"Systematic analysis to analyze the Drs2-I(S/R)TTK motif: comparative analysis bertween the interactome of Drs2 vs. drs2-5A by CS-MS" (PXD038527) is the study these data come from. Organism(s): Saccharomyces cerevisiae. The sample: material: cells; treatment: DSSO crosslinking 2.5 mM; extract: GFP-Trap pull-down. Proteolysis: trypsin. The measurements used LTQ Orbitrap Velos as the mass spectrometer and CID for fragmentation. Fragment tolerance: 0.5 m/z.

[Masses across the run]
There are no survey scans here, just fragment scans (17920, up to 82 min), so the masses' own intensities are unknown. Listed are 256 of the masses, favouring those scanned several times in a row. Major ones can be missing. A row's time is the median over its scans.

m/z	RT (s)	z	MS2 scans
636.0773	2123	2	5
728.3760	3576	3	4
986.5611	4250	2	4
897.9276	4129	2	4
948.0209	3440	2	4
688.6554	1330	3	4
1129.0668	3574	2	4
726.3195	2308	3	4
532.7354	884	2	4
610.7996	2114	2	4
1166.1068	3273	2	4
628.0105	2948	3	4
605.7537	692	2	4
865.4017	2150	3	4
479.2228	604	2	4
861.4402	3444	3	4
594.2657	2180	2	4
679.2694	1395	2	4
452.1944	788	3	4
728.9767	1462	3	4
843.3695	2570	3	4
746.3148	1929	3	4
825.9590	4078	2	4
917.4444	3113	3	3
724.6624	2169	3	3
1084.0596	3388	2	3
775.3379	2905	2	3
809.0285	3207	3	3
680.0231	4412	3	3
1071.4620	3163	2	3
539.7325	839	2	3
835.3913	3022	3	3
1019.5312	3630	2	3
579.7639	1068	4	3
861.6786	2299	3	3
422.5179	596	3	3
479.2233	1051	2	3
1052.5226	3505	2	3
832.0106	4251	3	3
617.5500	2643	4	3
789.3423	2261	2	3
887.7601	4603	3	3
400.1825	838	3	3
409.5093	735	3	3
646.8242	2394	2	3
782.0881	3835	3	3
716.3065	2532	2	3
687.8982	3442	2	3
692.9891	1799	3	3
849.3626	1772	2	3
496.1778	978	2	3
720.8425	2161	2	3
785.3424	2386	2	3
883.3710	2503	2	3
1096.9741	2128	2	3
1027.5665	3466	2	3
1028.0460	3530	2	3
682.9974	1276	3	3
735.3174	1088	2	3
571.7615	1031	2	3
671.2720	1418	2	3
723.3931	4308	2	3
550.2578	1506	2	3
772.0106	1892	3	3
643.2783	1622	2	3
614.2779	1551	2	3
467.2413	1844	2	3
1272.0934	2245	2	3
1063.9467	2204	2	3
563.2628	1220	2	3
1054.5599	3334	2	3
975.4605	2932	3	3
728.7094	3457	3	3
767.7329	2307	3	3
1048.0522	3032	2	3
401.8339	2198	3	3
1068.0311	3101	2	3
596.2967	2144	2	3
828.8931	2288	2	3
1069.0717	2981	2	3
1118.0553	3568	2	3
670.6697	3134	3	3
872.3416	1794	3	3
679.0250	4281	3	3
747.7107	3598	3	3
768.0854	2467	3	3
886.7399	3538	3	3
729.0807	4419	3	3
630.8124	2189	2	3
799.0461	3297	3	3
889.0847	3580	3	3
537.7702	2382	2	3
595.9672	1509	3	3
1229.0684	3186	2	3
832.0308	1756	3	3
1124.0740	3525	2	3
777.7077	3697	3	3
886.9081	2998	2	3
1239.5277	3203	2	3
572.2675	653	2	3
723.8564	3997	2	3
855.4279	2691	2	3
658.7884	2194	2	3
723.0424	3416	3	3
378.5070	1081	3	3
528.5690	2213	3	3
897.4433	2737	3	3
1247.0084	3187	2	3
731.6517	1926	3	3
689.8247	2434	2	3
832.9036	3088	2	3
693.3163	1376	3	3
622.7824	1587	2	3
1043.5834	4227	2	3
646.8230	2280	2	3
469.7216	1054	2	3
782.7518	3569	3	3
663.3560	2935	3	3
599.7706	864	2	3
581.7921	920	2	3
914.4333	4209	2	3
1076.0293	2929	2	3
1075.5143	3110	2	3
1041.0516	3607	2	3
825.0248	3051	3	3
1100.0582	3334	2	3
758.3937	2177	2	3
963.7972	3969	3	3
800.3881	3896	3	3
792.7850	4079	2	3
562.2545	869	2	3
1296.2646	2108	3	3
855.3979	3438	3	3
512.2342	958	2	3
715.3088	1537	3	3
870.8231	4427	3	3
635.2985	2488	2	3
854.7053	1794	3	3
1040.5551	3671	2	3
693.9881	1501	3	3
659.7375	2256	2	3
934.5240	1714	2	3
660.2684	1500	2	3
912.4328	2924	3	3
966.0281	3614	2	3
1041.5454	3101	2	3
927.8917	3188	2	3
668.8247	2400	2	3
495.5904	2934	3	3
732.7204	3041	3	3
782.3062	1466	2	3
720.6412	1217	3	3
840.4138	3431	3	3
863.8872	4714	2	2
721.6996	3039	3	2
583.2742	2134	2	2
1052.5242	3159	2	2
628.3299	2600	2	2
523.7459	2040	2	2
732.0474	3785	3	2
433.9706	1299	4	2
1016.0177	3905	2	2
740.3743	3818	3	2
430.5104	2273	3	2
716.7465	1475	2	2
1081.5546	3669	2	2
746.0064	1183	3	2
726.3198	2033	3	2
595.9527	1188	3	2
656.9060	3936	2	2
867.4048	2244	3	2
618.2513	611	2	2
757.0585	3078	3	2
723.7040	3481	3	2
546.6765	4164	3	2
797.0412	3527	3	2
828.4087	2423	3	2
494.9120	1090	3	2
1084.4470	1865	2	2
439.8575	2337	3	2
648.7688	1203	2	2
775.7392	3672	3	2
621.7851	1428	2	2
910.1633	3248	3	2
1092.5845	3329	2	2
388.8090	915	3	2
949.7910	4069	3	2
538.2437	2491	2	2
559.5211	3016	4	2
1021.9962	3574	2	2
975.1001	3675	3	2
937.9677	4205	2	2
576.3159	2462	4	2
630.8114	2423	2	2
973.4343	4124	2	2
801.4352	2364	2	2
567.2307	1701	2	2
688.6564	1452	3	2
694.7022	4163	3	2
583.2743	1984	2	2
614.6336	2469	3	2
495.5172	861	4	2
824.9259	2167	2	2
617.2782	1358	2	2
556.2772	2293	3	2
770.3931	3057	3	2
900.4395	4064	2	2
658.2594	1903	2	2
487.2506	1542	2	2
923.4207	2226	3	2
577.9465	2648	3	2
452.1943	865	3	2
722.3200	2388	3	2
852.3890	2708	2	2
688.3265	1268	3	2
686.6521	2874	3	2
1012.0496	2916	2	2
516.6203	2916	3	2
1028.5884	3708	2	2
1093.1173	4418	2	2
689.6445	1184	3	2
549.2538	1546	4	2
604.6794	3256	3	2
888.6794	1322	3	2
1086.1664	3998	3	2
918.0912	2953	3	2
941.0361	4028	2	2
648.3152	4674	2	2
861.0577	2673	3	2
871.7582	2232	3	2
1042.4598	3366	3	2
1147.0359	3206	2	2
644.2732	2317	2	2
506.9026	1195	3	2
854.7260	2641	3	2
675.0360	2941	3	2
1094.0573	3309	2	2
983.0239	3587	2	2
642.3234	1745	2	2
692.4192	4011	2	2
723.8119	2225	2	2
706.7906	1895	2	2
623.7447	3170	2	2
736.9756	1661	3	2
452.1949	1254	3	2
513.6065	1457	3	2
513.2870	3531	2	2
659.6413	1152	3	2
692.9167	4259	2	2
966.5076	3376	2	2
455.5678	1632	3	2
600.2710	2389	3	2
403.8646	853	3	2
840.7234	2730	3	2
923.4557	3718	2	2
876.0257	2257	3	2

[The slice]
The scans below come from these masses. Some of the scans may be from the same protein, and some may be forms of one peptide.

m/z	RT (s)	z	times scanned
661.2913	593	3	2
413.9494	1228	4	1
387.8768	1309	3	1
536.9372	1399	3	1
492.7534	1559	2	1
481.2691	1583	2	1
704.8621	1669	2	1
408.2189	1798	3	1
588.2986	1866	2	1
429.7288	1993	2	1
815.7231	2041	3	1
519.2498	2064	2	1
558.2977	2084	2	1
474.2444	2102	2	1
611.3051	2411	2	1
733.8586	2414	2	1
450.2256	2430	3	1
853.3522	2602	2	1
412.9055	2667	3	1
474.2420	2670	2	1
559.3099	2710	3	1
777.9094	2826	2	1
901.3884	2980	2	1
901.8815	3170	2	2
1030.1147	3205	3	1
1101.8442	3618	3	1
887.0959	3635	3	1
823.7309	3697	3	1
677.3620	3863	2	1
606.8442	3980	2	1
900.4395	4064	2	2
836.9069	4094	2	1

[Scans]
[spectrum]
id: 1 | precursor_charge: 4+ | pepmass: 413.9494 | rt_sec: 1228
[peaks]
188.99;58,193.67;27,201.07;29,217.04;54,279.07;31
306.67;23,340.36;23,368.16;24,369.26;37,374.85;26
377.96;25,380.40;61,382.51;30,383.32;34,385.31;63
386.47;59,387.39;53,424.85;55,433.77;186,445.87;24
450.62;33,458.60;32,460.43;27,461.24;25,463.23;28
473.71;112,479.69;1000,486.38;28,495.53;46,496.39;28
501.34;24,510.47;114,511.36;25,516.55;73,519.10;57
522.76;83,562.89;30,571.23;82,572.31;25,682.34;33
Ranking:
1. SESRPTEPSYDEKK (confidence 99%)
Protein: Chitin synthase 1 (CHS1, P08004)
Fragment assignments: 217.04 b_2, 433.77 y_7^2 or b_8-18^2, 473.71 y_12-18^3, 479.69 y_12^3, 519.10 y_4, 522.76 y_13^3, 682.34 y_5

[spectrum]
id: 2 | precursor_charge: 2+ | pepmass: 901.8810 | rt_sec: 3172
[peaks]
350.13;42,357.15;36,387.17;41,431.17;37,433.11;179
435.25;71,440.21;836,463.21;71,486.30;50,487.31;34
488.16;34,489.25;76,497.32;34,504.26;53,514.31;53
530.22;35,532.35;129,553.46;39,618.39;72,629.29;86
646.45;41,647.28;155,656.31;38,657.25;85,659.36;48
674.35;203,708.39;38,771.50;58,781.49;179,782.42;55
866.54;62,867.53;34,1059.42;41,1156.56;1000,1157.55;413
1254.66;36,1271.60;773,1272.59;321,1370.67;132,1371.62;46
Ranking:
1. N(deam)GEMVDPYDYENSLR (confidence 95%)
Protein: Chitin synthase 1 (CHS1, P08004)
Fragment assignments: 433.11 b_4, 489.25 y_4, 504.26 a_5, 514.31 b_5-18, 530.22 y_8^2, 532.35 b_5, 618.39 y_5, 629.29 b_6-18, 647.28 b_6, 781.49 y_6, 782.42 y_6 iso1, 1059.42 y_8, 1156.56 y_9, 1157.55 y_9 iso1, 1254.66 y_10-17, 1271.60 y_10, 1272.59 y_10 iso1, 1370.67 y_11, 1371.62 y_11 iso1

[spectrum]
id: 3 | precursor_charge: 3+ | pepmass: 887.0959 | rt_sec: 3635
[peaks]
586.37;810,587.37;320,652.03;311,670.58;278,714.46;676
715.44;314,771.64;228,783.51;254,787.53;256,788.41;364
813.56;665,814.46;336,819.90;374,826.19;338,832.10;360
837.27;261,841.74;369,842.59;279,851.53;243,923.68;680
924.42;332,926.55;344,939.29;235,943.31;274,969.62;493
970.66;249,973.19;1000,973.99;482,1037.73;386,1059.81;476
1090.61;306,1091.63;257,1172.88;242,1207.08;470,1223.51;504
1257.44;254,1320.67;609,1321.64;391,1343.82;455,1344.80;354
Ranking:
1. DGNNDAQEVYTLPSSVVSSTAYLTK (confidence 90%)
Protein: Probable phospholipid-transporting ATPase DNF3 (DNF3, Q12674)
Fragment assignments: 652.03 b_12-18^2, 670.58 y_13^2, 783.51 y_7, 787.53 b_15-18^2, 837.27 b_16-18^2, 939.29 b_18^2, 943.31 b_9, 969.62 y_9, 970.66 y_9 iso1, 973.19 y_18^2, 1059.81 b_21-18^2, 1257.44 b_24^2, 1320.67 b_12, 1321.64 b_12 iso1

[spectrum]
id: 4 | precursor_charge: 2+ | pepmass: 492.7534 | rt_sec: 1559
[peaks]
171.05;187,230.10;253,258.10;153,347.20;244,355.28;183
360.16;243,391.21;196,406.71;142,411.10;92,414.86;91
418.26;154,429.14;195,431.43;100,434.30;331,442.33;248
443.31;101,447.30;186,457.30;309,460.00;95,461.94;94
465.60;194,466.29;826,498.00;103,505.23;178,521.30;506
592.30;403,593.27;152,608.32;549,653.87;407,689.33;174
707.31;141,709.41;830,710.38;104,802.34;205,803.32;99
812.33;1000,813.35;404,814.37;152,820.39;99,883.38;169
Ranking:
1. QFTSSSSIK (confidence 99%)
Protein: Keratin, type I cytoskeletal 17 (KRT17, Q04695, Homo sapiens) (or a close relative), a common contaminant
Fragment assignments: 258.10 b_2-18, 347.20 y_3, 355.28 y_7^2, 360.16 b_3-17, 434.30 y_4, 521.30 y_5, 608.32 y_6, 707.31 b_7-18, 709.41 y_7, 710.38 y_7 iso1, 820.39 b_8-18

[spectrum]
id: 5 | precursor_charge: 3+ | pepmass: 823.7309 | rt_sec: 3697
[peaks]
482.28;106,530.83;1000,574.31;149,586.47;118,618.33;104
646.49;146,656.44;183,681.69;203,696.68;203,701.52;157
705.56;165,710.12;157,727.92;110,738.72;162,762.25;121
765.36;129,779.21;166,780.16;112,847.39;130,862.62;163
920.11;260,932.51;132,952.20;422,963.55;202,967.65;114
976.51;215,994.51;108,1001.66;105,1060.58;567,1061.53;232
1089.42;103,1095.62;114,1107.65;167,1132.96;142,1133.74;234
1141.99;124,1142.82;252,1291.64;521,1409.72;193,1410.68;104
Ranking:
1. SVSDELDTFLSQSPPTFQQQSK (confidence 99%)
Protein: Carbon catabolite-derepressing protein kinase (SNF1, P06782)
Fragment assignments: 482.28 y_8^2, 530.83 y_9^2, 574.31 y_10^2, 618.33 y_5, 681.69 y_12^2, 705.56 b_13^2, 738.72 y_13^2, 765.36 y_6, 847.39 b_8, 862.62 y_15^2, 920.11 y_16^2, 963.55 y_8, 967.65 y_17-18^2, 976.51 y_17^2 or b_9-18, 994.51 b_9, 1060.58 y_9, 1061.53 y_9 iso1, 1107.65 b_10, 1141.99 y_20^2, 1409.72 b_13, 1410.68 b_13 iso1

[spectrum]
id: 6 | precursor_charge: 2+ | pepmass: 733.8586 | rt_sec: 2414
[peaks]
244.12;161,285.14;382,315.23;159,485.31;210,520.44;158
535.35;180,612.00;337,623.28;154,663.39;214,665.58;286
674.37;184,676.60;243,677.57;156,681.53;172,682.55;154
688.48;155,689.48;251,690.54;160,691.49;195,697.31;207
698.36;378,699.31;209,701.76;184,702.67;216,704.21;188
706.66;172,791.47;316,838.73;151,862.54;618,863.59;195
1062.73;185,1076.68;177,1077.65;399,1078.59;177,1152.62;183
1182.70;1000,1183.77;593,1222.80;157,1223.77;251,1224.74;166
Ranking:
1. LMC(cam)SLAQQGYAPK (confidence 99%)
Protein: Valine amino-acid permease (BAP3, P41815)
Fragment assignments: 244.12 y_2, 315.23 y_3, 535.35 y_5, 612.00 y_11^2, 663.39 y_6, 791.47 y_7, 862.54 y_8, 863.59 y_8 iso1, 1062.73 y_10, 1152.62 b_10, 1222.80 y_11, 1223.77 b_11, 1224.74 b_11 iso1

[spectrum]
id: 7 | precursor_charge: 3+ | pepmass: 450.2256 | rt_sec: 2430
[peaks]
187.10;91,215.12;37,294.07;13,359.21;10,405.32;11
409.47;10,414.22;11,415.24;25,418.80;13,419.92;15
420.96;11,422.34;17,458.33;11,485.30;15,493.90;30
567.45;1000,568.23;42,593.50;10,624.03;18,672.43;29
Ranking:
1. NTPTAFNSQVNR (confidence 70%)
2. something unlisted (confidence 30%)
Protein: nitroreductase FRM2 (FRM2, P37261), if the peptide is right
Fragment assignments: 567.45 y_10^2

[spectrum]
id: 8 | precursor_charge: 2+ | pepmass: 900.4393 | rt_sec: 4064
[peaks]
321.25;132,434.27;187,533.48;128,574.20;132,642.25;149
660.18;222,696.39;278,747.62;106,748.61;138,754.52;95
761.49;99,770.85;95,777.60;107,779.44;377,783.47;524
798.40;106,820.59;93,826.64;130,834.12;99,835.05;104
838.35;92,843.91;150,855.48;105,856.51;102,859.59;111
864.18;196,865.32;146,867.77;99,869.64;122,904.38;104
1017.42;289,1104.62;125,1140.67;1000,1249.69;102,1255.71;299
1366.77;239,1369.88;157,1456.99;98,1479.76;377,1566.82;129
Ranking:
1. (ac)-AETSNDPFLSYVLSSK (confidence 99%)
Protein: Protein transport protein USE1 (USE1, P53146)
Fragment assignments: 321.25 y_3, 434.27 y_4, 533.48 y_5, 642.25 b_6-18, 660.18 b_6, 696.39 y_6, 779.44 y_14^2, 783.47 y_7, 835.05 y_15-18^2, 843.91 y_15^2, 904.38 b_8, 1017.42 b_9, 1104.62 b_10, 1140.67 y_10, 1255.71 y_11, 1366.77 b_12, 1369.88 y_12, 1479.76 b_13, 1566.82 b_14

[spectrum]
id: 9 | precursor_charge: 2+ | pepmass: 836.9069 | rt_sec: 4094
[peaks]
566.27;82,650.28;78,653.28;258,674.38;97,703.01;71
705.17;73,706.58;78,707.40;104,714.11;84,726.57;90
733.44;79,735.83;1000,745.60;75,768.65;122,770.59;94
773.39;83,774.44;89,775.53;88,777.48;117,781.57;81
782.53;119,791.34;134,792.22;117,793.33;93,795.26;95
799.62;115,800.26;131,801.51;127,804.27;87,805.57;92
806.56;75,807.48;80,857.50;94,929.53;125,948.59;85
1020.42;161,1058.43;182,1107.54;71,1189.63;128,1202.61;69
Ranking:
1. AMPALMELYSIYDR (confidence 99%)
Protein: DER1-like family member protein 1 (DFM1, Q12743)
Fragment assignments: 566.27 y_4, 653.28 y_5, 735.83 y_12^2, 857.50 b_8, 929.53 y_7, 1020.42 b_9, 1058.43 y_8, 1107.54 b_10, 1189.63 y_9, 1202.61 b_11-18

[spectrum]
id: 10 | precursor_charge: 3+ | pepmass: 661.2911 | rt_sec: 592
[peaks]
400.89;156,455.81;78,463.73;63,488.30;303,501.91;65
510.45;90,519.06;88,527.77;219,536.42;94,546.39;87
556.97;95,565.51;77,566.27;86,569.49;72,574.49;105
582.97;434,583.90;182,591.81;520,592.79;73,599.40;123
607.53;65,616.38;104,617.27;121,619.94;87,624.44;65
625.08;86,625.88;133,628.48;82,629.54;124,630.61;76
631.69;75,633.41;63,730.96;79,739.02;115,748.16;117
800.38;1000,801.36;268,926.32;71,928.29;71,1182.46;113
Ranking:
1. TSNEHNENQQPSQPSER (confidence 90%)
Protein: Vacuolar protein sorting-associated protein 17 (VPS17, P32913)
Fragment assignments: 400.89 y_7^2, 463.73 b_8^2, 488.30 y_4, 527.77 b_9^2, 569.49 b_5, 582.97 b_10-18^2, 591.81 b_10^2, 599.40 y_5-17, 616.38 y_5, 739.02 b_13-18^2, 748.16 b_13^2, 800.38 y_7, 801.36 y_7 iso1, 926.32 b_8, 928.29 y_8, 1182.46 b_10

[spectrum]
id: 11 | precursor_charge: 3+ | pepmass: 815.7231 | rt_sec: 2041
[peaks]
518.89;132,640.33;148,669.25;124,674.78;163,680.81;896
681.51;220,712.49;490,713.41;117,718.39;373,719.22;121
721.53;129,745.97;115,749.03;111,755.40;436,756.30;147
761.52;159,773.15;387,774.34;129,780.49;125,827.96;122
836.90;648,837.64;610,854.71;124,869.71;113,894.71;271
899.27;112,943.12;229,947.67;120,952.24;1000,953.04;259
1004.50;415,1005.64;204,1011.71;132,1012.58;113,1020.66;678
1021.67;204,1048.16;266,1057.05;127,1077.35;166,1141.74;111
Ranking:
1. EYLHDDSRPVNDGKEELDSVK (confidence 90%)
Protein: Chitin synthase 1 (CHS1, P08004)
Fragment assignments: 640.33 b_5-18, 680.81 y_18^3, 712.49 b_12-18^2 or y_19-18^3, 718.39 y_19^3, 721.53 b_12^2, 755.40 b_6-18, 756.30 b_6-18 iso1, 773.15 b_6 or y_20^3, 836.90 y_15^2, 894.71 y_16^2, 943.12 b_16^2 or y_17-18^2, 947.67 y_8, 952.24 y_17^2, 1004.50 y_9, 1005.64 y_9 iso1, 1020.66 y_18^2, 1048.16 b_18-18^2, 1057.05 b_18^2, 1077.35 y_19^2

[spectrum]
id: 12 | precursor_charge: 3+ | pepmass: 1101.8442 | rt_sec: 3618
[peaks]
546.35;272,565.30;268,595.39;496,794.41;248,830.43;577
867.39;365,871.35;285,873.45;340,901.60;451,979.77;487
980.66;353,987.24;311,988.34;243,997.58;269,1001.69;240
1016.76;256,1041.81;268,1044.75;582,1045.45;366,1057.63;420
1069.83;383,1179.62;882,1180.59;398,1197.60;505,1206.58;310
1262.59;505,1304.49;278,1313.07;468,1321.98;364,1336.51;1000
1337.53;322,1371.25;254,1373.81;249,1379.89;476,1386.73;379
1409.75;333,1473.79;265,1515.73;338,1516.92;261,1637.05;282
Ranking:
1. ESGGALFTGNANSPLVFDDTIYDANTSPNTSK (confidence 60%)
2. something unlisted (confidence 40%)
Protein: Vacuolar protein sorting-associated protein 5 (VPS5, Q92331), if the peptide is right
Fragment assignments: 546.35 y_5, 997.58 b_20^2, 1197.60 y_11, 1206.58 b_13, 1321.98 y_25^2, 1336.51 b_26^2, 1379.89 b_27^2, 1515.73 b_16 or y_29^2

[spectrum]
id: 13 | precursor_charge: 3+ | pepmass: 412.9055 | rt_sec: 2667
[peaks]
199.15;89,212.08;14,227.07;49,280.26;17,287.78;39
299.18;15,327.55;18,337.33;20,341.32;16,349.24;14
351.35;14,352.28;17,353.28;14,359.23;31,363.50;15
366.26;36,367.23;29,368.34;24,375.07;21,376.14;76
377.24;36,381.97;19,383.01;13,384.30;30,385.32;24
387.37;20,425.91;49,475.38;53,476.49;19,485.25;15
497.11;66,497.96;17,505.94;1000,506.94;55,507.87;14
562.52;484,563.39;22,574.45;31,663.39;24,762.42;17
Ranking:
1. ILC(cam)FEVVTKK (confidence 99%)
Protein: Chitin synthase 1 (CHS1, P08004)
Fragment assignments: 199.15 a_2, 227.07 b_2, 287.78 y_5^2, 376.14 y_3, 425.91 y_7^2, 475.38 y_4, 476.49 y_4 iso1, 505.94 y_8^2, 562.52 y_9^2, 574.45 y_5, 663.39 b_5

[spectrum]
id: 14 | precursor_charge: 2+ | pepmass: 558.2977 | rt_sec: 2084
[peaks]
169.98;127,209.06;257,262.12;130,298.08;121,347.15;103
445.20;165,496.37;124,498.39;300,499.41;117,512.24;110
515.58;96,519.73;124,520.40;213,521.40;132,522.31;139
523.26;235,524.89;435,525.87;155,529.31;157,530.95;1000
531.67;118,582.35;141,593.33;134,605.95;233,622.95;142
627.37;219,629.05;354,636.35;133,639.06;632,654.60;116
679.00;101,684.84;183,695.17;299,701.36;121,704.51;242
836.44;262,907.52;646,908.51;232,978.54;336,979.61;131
Ranking:
1. HAASLLGMSTK (confidence 99%)
Protein: Vacuolar protein sorting-associated protein 17 (VPS17, P32913)
Fragment assignments: 209.06 b_2, 262.12 b_3-18, 523.26 y_5, 593.33 b_6, 636.35 y_6, 836.44 y_8, 907.52 y_9, 908.51 y_9 iso1, 978.54 y_10, 979.61 y_10 iso1

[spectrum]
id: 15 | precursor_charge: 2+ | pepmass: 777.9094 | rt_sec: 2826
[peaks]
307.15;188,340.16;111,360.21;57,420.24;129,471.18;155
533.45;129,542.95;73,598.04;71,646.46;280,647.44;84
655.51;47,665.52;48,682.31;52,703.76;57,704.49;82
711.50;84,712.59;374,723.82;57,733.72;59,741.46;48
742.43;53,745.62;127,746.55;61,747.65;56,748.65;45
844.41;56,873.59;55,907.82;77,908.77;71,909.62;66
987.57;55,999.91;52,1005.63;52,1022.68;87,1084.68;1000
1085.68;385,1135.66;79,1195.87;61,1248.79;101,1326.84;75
Ranking:
1. MPNQPNQVLLIC(cam)K (confidence 99%)
Protein: Probable phospholipid-transporting ATPase DNF3 (DNF3, Q12674)
Fragment assignments: 307.15 y_2, 420.24 y_3, 471.18 b_4, 533.45 y_4, 542.95 y_9^2, 646.46 y_5, 647.44 y_5 iso1, 665.52 b_6-17, 682.31 b_6, 712.59 y_12^2, 745.62 y_6, 746.55 y_6 iso1, 873.59 y_7, 987.57 y_8, 1005.63 b_9-17, 1022.68 b_9, 1084.68 y_9, 1085.68 y_9 iso1, 1135.66 b_10, 1195.87 y_10-17, 1248.79 b_11, 1326.84 y_11

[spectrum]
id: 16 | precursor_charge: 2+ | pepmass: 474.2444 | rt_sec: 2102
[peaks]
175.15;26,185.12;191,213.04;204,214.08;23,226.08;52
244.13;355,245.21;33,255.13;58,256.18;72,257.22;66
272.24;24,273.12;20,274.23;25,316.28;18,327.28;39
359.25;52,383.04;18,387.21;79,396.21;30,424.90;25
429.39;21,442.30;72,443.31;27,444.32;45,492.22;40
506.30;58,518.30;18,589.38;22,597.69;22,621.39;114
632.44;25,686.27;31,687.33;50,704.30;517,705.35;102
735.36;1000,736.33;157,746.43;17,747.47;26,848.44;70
Ranking:
1. VLNDFDPK (confidence 99%)
Protein: Chitin synthase 1 (CHS1, P08004)
Fragment assignments: 185.12 a_2, 213.04 b_2, 244.13 y_2, 327.28 b_3, 359.25 y_3, 424.90 y_7^2, 442.30 b_4, 443.31 b_4 iso1, 506.30 y_4, 589.38 b_5, 621.39 y_5, 686.27 b_6-18, 687.33 b_6-17, 704.30 b_6, 705.35 b_6 iso1, 735.36 y_6, 736.33 y_6 iso1, 848.44 y_7

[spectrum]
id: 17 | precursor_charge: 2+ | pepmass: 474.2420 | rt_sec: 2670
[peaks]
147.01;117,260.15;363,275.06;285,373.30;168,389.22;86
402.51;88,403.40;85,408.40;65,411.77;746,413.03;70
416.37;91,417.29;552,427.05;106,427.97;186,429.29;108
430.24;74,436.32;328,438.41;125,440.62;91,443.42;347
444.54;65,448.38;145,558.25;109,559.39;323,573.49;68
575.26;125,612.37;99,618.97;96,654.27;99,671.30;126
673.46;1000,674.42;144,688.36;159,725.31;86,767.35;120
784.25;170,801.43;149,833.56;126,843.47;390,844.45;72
Ranking:
1. NC(cam)NWILK (confidence 99%)
Protein: Chitin synthase 1 (CHS1, P08004)
Fragment assignments: 147.01 y_1, 260.15 y_2, 275.06 b_2, 373.30 y_3, 389.22 b_3, 417.29 y_6^2, 558.25 b_4-17, 559.39 y_4, 575.26 b_4, 671.30 b_5-17, 673.46 y_5, 674.42 y_5 iso1, 688.36 b_5, 801.43 b_6, 833.56 y_6

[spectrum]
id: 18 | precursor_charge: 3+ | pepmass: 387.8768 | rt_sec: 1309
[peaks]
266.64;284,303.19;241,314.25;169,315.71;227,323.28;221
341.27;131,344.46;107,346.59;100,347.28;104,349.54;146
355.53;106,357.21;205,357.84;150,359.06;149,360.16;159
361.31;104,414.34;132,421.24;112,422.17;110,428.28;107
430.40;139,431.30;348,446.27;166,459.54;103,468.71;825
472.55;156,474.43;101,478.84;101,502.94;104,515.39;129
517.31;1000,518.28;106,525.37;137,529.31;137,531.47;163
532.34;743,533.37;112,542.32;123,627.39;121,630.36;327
Ranking:
1. RMASAITQQR (confidence 99%)
Protein: Carbon catabolite-derepressing protein kinase (SNF1, P06782)
Fragment assignments: 303.19 y_2, 315.71 b_6^2, 323.28 y_5^2, 428.28 b_4-18, 430.40 b_8^2, 431.30 y_3, 446.27 b_4, 517.31 b_5, 518.28 b_5 iso1, 532.34 y_4, 533.37 y_4 iso1, 630.36 b_6

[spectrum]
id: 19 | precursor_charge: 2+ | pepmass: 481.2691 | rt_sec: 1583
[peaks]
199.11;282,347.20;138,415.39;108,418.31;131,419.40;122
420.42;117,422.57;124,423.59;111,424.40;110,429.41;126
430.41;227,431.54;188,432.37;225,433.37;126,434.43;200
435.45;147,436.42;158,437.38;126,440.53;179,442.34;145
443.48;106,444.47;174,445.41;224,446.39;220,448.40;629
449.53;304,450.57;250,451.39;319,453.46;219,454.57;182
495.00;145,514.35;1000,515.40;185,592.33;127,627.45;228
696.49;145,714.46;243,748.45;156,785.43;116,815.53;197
Ranking:
1. RELDLSTK (confidence 98%)
Protein: UBX domain-containing protein 3 (UBX3, Q12229)
Fragment assignments: 448.40 y_4, 514.35 b_4, 515.40 b_4 iso1, 627.45 b_5, 696.49 b_6-18, 714.46 b_6, 815.53 b_7

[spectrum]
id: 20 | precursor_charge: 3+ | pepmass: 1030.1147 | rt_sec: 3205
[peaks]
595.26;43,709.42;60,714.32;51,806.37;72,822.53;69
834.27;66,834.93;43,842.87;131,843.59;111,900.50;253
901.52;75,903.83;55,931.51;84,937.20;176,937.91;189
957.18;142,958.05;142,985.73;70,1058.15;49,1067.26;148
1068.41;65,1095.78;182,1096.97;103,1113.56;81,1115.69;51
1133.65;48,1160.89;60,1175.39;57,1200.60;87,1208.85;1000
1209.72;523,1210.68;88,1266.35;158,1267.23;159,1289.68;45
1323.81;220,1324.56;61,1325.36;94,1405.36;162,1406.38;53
Ranking:
1. DYYDDPEGGYIDQRGDDYQINSYLGR isolated at M+1 (confidence 99%)
Protein: Chitin synthase 1 (CHS1, P08004)
Fragment assignments: 595.26 y_5, 709.42 y_6, 806.37 y_21^3, 822.53 y_7, 842.87 y_14^2, 900.50 y_15^2, 937.20 y_24^3 or b_8-18, 957.18 y_16^2, 1058.15 y_18-18^2, 1067.26 y_18^2, 1095.78 y_19^2, 1113.56 y_9, 1133.65 b_19^2, 1175.39 b_10, 1208.85 y_21^2, 1266.35 y_22^2, 1323.81 y_23^2, 1405.36 y_24^2

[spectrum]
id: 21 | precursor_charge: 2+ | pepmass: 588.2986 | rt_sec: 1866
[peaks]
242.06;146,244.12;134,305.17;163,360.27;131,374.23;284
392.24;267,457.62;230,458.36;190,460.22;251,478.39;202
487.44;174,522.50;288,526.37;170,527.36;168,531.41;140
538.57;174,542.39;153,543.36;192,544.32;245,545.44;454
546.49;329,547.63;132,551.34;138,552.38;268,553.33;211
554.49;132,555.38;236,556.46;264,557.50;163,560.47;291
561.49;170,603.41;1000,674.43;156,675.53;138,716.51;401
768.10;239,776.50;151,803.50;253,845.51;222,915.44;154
Ranking:
1. SDQEIGSVVNK (confidence 99%)
Protein: Probable phospholipid-transporting ATPase DNF3 (DNF3, Q12674)
Fragment assignments: 360.27 y_3, 460.22 b_4, 487.44 y_9^2, 555.38 b_5-18, 603.41 y_6, 716.51 y_7, 845.51 y_8, 915.44 b_9

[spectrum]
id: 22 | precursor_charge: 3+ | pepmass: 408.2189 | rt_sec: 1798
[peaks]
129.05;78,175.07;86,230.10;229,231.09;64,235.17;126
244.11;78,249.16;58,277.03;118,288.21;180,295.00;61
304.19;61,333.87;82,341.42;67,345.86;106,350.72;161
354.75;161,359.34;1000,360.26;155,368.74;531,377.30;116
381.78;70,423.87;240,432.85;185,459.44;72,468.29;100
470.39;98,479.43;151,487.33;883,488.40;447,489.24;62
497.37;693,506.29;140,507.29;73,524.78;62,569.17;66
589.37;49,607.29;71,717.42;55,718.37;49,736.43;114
Ranking:
1. TKFETEQALR (confidence 99%)
Protein: Keratin, type I cytoskeletal 17 (KRT17, Q04695, Homo sapiens) (or a close relative), a common contaminant
Fragment assignments: 175.07 y_1, 230.10 b_2, 244.11 y_4^2, 288.21 y_2, 304.19 b_5^2, 359.34 y_3 or y_6^2, 368.74 b_6^2, 377.30 b_3, 423.87 y_7^2 or b_7-18^2, 432.85 b_7^2, 459.44 b_8-18^2, 468.29 b_8^2, 470.39 y_4-17, 487.33 y_4, 497.37 y_8^2, 506.29 b_4, 524.78 b_9^2, 589.37 b_5-18, 607.29 b_5, 717.42 y_6, 736.43 b_6

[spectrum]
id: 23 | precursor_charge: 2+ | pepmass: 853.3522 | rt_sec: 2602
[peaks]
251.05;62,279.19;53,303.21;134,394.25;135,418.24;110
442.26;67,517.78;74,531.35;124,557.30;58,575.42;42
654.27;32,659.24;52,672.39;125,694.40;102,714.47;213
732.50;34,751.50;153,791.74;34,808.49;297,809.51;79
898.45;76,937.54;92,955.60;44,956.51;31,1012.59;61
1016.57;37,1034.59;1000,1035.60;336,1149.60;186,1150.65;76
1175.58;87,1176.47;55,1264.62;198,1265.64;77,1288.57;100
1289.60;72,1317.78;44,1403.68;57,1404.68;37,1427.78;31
Ranking:
1. DYYDDPEGGYIDQR (confidence 99%)
Protein: Chitin synthase 1 (CHS1, P08004)
Fragment assignments: 251.05 a_2, 279.19 b_2, 303.21 y_2, 418.24 y_3, 442.26 b_3, 517.78 y_9^2, 531.35 y_4, 557.30 b_4, 575.42 y_10^2, 654.27 b_5-18, 672.39 b_5, 694.40 y_5, 714.47 y_12^2, 751.50 y_6, 808.49 y_7, 809.51 y_7 iso1, 898.45 b_7, 937.54 y_8, 955.60 b_8, 956.51 b_8 iso1, 1012.59 b_9, 1016.57 y_9-18, 1034.59 y_9, 1035.60 y_9 iso1, 1149.60 y_10, 1150.65 y_10 iso1, 1175.58 b_10, 1176.47 b_10 iso1, 1264.62 y_11, 1265.64 y_11 iso1, 1288.57 b_11, 1289.60 b_11 iso1, 1403.68 b_12, 1404.68 b_12 iso1, 1427.78 y_12

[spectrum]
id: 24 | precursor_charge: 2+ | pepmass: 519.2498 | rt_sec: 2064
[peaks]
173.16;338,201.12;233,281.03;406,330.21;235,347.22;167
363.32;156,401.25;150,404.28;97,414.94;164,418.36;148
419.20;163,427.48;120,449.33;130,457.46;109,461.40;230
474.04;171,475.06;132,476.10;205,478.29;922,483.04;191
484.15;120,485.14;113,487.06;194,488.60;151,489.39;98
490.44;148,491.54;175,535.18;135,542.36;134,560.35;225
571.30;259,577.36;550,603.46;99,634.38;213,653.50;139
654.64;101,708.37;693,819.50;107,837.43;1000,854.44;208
Ranking:
1. SLEMVDTSR (confidence 99%)
Protein: Vacuolar protein sorting-associated protein 5 (VPS5, Q92331)
Fragment assignments: 173.16 a_2, 201.12 b_2, 330.21 b_3, 363.32 y_3, 419.20 y_7^2, 478.29 y_4, 542.36 b_5-18, 560.35 b_5, 577.36 y_5, 708.37 y_6, 837.43 y_7

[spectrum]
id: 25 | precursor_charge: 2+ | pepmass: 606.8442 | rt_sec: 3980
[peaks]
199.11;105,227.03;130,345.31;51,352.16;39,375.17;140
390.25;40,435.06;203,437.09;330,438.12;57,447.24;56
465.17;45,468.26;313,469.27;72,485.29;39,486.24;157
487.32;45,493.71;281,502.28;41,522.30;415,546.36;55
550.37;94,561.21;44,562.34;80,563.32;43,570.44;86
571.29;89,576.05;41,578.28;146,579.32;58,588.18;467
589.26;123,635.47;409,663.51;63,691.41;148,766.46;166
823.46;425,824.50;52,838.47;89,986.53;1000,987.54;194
Ranking:
1. LLYGMIFSLR (confidence 99%)
Protein: Trafficking protein particle complex subunit BET5 (BET5, Q03630)
Fragment assignments: 199.11 a_2, 227.03 b_2, 375.17 y_3, 390.25 b_3, 447.24 b_4, 493.71 y_8^2, 522.30 y_4, 550.37 y_9^2 or a_5, 578.28 b_5, 579.32 b_5 iso1, 635.47 y_5, 691.41 b_6, 766.46 y_6, 823.46 y_7, 824.50 y_7 iso1, 838.47 b_7, 986.53 y_8, 987.54 y_8 iso1

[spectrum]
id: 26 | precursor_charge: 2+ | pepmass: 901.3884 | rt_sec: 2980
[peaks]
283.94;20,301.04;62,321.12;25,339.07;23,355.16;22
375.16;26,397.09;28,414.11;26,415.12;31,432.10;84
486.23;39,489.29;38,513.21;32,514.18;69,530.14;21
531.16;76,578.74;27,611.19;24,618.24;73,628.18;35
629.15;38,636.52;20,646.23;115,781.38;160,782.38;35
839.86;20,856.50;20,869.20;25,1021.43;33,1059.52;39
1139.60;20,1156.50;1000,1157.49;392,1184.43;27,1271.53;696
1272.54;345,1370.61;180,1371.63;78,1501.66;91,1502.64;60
Relative to scan 2, the neutral mass is about 0.99 Da lighter. The peaks in common include that scan's y_4, y_6, y_8, y_8^2, y_9, y_10 and y_11.
Ranking:
1. NGEMVDPYDYENSLR (confidence 99%)
Protein: Chitin synthase 1 (CHS1, P08004)
Fragment assignments: 283.94 b_3-17, 301.04 b_3, 375.16 y_3, 414.11 b_4-18, 415.12 b_4-17, 432.10 b_4, 489.29 y_4, 513.21 b_5-18, 514.18 b_5-17, 530.14 y_8^2, 531.16 b_5, 578.74 y_9^2, 628.18 b_6-18, 629.15 b_6-17, 646.23 b_6, 781.38 y_6, 782.38 y_6 iso1, 1021.43 b_9, 1059.52 y_8, 1139.60 y_9-17, 1156.50 y_9, 1157.49 y_9 iso1, 1184.43 b_10, 1271.53 y_10, 1272.54 y_10 iso1, 1370.61 y_11, 1371.63 y_11 iso1, 1501.66 y_12, 1502.64 y_12 iso1

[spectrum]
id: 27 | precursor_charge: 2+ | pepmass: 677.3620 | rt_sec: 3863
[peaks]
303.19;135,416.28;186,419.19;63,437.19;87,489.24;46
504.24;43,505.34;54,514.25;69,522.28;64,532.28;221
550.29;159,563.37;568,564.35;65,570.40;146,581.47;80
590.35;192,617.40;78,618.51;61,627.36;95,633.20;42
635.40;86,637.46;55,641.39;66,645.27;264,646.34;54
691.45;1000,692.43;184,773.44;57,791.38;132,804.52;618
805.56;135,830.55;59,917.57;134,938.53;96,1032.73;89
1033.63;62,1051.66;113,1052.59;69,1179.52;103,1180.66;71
Ranking:
1. SSFDLIQFIQR (confidence 99%)
Protein: Probable phospholipid-transporting ATPase DNF3 (DNF3, Q12674)
Fragment assignments: 303.19 y_2, 416.28 y_3, 419.19 b_4-18, 437.19 b_4, 522.28 a_5, 532.28 b_5-18, 550.29 b_5, 563.37 y_4, 564.35 y_4 iso1, 590.35 y_9^2, 635.40 a_6, 645.27 b_6-18, 691.45 y_5, 692.43 y_5 iso1, 773.44 b_7-18, 791.38 b_7, 804.52 y_6, 805.56 y_6 iso1, 917.57 y_7, 938.53 b_8, 1032.73 y_8, 1051.66 b_9, 1052.59 b_9 iso1, 1179.52 b_10 or y_9

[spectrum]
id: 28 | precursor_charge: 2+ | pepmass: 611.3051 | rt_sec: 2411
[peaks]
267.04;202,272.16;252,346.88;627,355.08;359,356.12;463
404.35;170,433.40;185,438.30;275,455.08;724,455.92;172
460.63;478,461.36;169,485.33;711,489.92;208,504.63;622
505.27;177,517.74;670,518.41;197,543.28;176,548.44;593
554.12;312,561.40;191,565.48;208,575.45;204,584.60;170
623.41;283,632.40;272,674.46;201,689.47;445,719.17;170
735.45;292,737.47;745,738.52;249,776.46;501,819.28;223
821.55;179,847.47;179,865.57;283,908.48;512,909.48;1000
Ranking: unassigned

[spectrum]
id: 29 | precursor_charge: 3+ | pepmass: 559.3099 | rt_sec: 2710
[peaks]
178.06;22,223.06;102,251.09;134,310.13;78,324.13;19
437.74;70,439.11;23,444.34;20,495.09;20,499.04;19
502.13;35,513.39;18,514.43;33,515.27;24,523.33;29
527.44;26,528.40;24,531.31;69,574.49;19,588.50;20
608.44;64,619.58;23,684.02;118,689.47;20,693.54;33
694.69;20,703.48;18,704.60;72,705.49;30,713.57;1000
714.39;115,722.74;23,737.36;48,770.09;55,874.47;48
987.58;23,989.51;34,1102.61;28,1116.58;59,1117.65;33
Ranking:
1. HIPIILDHNAIEYK (confidence 99%)
Protein: Probable phospholipid-transporting ATPase DNF3 (DNF3, Q12674)
Fragment assignments: 223.06 a_2, 251.09 b_2, 310.13 y_2, 437.74 y_7^2, 439.11 y_3, 527.44 b_9^2, 608.44 y_10^2, 619.58 b_11^2, 684.02 b_12^2, 713.57 y_12^2, 737.36 y_6, 770.09 y_13^2, 874.47 y_7, 989.51 y_8, 1102.61 y_9

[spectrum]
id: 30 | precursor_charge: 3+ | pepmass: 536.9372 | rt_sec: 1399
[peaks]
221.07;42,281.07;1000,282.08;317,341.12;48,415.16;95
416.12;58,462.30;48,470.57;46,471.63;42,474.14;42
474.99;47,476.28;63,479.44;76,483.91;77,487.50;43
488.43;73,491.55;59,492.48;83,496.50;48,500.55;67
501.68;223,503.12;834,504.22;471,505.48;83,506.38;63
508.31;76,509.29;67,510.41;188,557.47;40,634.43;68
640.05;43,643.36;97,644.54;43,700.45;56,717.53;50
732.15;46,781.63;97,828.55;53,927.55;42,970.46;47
Ranking:
1. RENNEGKFTASVEK (confidence 90%)
Protein: Vacuolar protein sorting-associated protein 5 (VPS5, Q92331)
Fragment assignments: 415.16 b_7^2, 462.30 y_4, 483.91 y_9^2, 634.43 y_6, 643.36 b_5, 644.54 b_5 iso1, 700.45 b_6, 732.15 b_13^2, 781.63 y_7, 828.55 b_7

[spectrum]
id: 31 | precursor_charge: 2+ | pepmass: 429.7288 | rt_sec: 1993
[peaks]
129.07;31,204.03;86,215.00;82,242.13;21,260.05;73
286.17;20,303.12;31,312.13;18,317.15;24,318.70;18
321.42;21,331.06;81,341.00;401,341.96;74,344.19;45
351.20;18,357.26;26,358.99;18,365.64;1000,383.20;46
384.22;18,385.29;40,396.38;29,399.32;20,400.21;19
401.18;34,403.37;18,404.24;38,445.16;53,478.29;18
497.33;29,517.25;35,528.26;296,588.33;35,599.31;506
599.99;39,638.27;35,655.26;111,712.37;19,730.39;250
Ranking:
1. GAMANPLGK (confidence 99%)
Protein: Chitin synthase 1 (CHS1, P08004)
Fragment assignments: 204.03 y_2, 242.13 b_3-18, 260.05 b_3, 303.12 a_4, 317.15 y_3, 331.06 b_4, 365.64 y_7^2, 401.18 y_8^2, 445.16 b_5, 528.26 y_5, 599.31 y_6, 638.27 b_7-17, 655.26 b_7, 730.39 y_7

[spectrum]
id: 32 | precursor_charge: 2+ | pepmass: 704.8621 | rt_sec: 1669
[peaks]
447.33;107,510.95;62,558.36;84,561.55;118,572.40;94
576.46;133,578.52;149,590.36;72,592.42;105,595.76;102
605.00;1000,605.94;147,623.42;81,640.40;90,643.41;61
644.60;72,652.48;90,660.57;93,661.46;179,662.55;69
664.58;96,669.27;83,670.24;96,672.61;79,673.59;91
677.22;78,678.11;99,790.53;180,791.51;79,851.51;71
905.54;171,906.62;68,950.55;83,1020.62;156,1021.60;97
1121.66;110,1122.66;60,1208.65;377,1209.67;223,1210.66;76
Ranking:
1. SISTDDTLETAKK (confidence 99%)
Protein: Chitin synthase 1 (CHS1, P08004)
Fragment assignments: 447.33 y_4, 510.95 y_9^2, 558.36 y_5-18, 561.55 y_10^2, 576.46 y_5, 605.00 y_11^2, 661.46 y_12^2, 790.53 y_7, 791.51 y_7 iso1, 905.54 y_8, 906.62 y_8 iso1, 1020.62 y_9, 1021.60 y_9 iso1, 1121.66 y_10, 1122.66 y_10 iso1, 1208.65 y_11, 1209.67 y_11 iso1

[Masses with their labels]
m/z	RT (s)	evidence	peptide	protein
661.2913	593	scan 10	TSNEHNENQQPSQPSER	VPS17
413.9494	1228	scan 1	SESRPTEPSYDEKK	CHS1
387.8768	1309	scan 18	RMASAITQQR	SNF1
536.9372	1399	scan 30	RENNEGKFTASVEK	VPS5
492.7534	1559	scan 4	QFTSSSSIK	KRT17 of Homo sapiens (or a close relative), a contaminant
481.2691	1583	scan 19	RELDLSTK	UBX3
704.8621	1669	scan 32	SISTDDTLETAKK	CHS1
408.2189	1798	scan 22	TKFETEQALR	KRT17 of Homo sapiens (or a close relative), a contaminant
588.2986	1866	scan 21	SDQEIGSVVNK	DNF3
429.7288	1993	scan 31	GAMANPLGK	CHS1
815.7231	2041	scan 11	EYLHDDSRPVNDGKEELDSVK	CHS1
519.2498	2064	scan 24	SLEMVDTSR	VPS5
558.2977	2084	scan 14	HAASLLGMSTK	VPS17
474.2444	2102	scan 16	VLNDFDPK	CHS1
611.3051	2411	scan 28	no label	-
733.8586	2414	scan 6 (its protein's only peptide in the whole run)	LMC(cam)SLAQQGYAPK	BAP3 (rests on one peptide)
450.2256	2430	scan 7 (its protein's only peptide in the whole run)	NTPTAFNSQVNR (uncertain)	FRM2, if the peptide is right (rests on one peptide)
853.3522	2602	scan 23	DYYDDPEGGYIDQR	CHS1
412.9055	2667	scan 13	ILC(cam)FEVVTKK	CHS1
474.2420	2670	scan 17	NC(cam)NWILK	CHS1
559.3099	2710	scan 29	HIPIILDHNAIEYK	DNF3
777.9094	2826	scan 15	MPNQPNQVLLIC(cam)K	DNF3
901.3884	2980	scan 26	NGEMVDPYDYENSLR	CHS1
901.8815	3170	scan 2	N(deam)GEMVDPYDYENSLR	CHS1
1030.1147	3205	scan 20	DYYDDPEGGYIDQRGDDYQINSYLGR isolated at M+1	CHS1
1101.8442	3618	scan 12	ESGGALFTGNANSPLVFDDTIYDANTSPNTSK (uncertain)	VPS5, if the peptide is right
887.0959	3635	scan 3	DGNNDAQEVYTLPSSVVSSTAYLTK	DNF3
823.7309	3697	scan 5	SVSDELDTFLSQSPPTFQQQSK	SNF1
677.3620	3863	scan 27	SSFDLIQFIQR	DNF3
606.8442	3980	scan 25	LLYGMIFSLR	BET5
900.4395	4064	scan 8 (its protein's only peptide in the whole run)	(ac)-AETSNDPFLSYVLSSK	USE1 (rests on one peptide)
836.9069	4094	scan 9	AMPALMELYSIYDR	DFM1

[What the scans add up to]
- Scans 1, 2, 11, 13, 16, 17, 20, 23, 26, 31 and 32: 10 peptides of Chitin synthase 1 (CHS1, P08004). These scans cover residues 232-272, 281-301, 719-735, 973-981, 1011-1032 and 1072-1084 of its 1131 residues.
- Scans 3, 15, 21, 27 and 29: 5 peptides of Probable phospholipid-transporting ATPase DNF3 (DNF3, Q12674). These scans cover residues 106-119, 230-254, 708-718, 826-838 and 945-955 of its 1656 residues.
- Scans 4 and 22: 2 peptides of Keratin, type I cytoskeletal 17 (KRT17, Q04695, Homo sapiens), a common contaminant. These scans cover residues 7-15 and 171-180 of its 432 residues.
- Scans 5 and 18: 2 peptides of Carbon catabolite-derepressing protein kinase (SNF1, P06782). These scans cover residues 401-422 and 440-449 of its 633 residues.
- Scans 10 and 14: 2 peptides of Vacuolar protein sorting-associated protein 17 (VPS17, P32913). These scans cover residues 77-93 and 541-551 of its 551 residues.
- Scans 24 and 30: 2 peptides of Vacuolar protein sorting-associated protein 5 (VPS5, Q92331). These scans cover residues 217-230 and 485-493 of its 675 residues. Scan 12 may belong here too.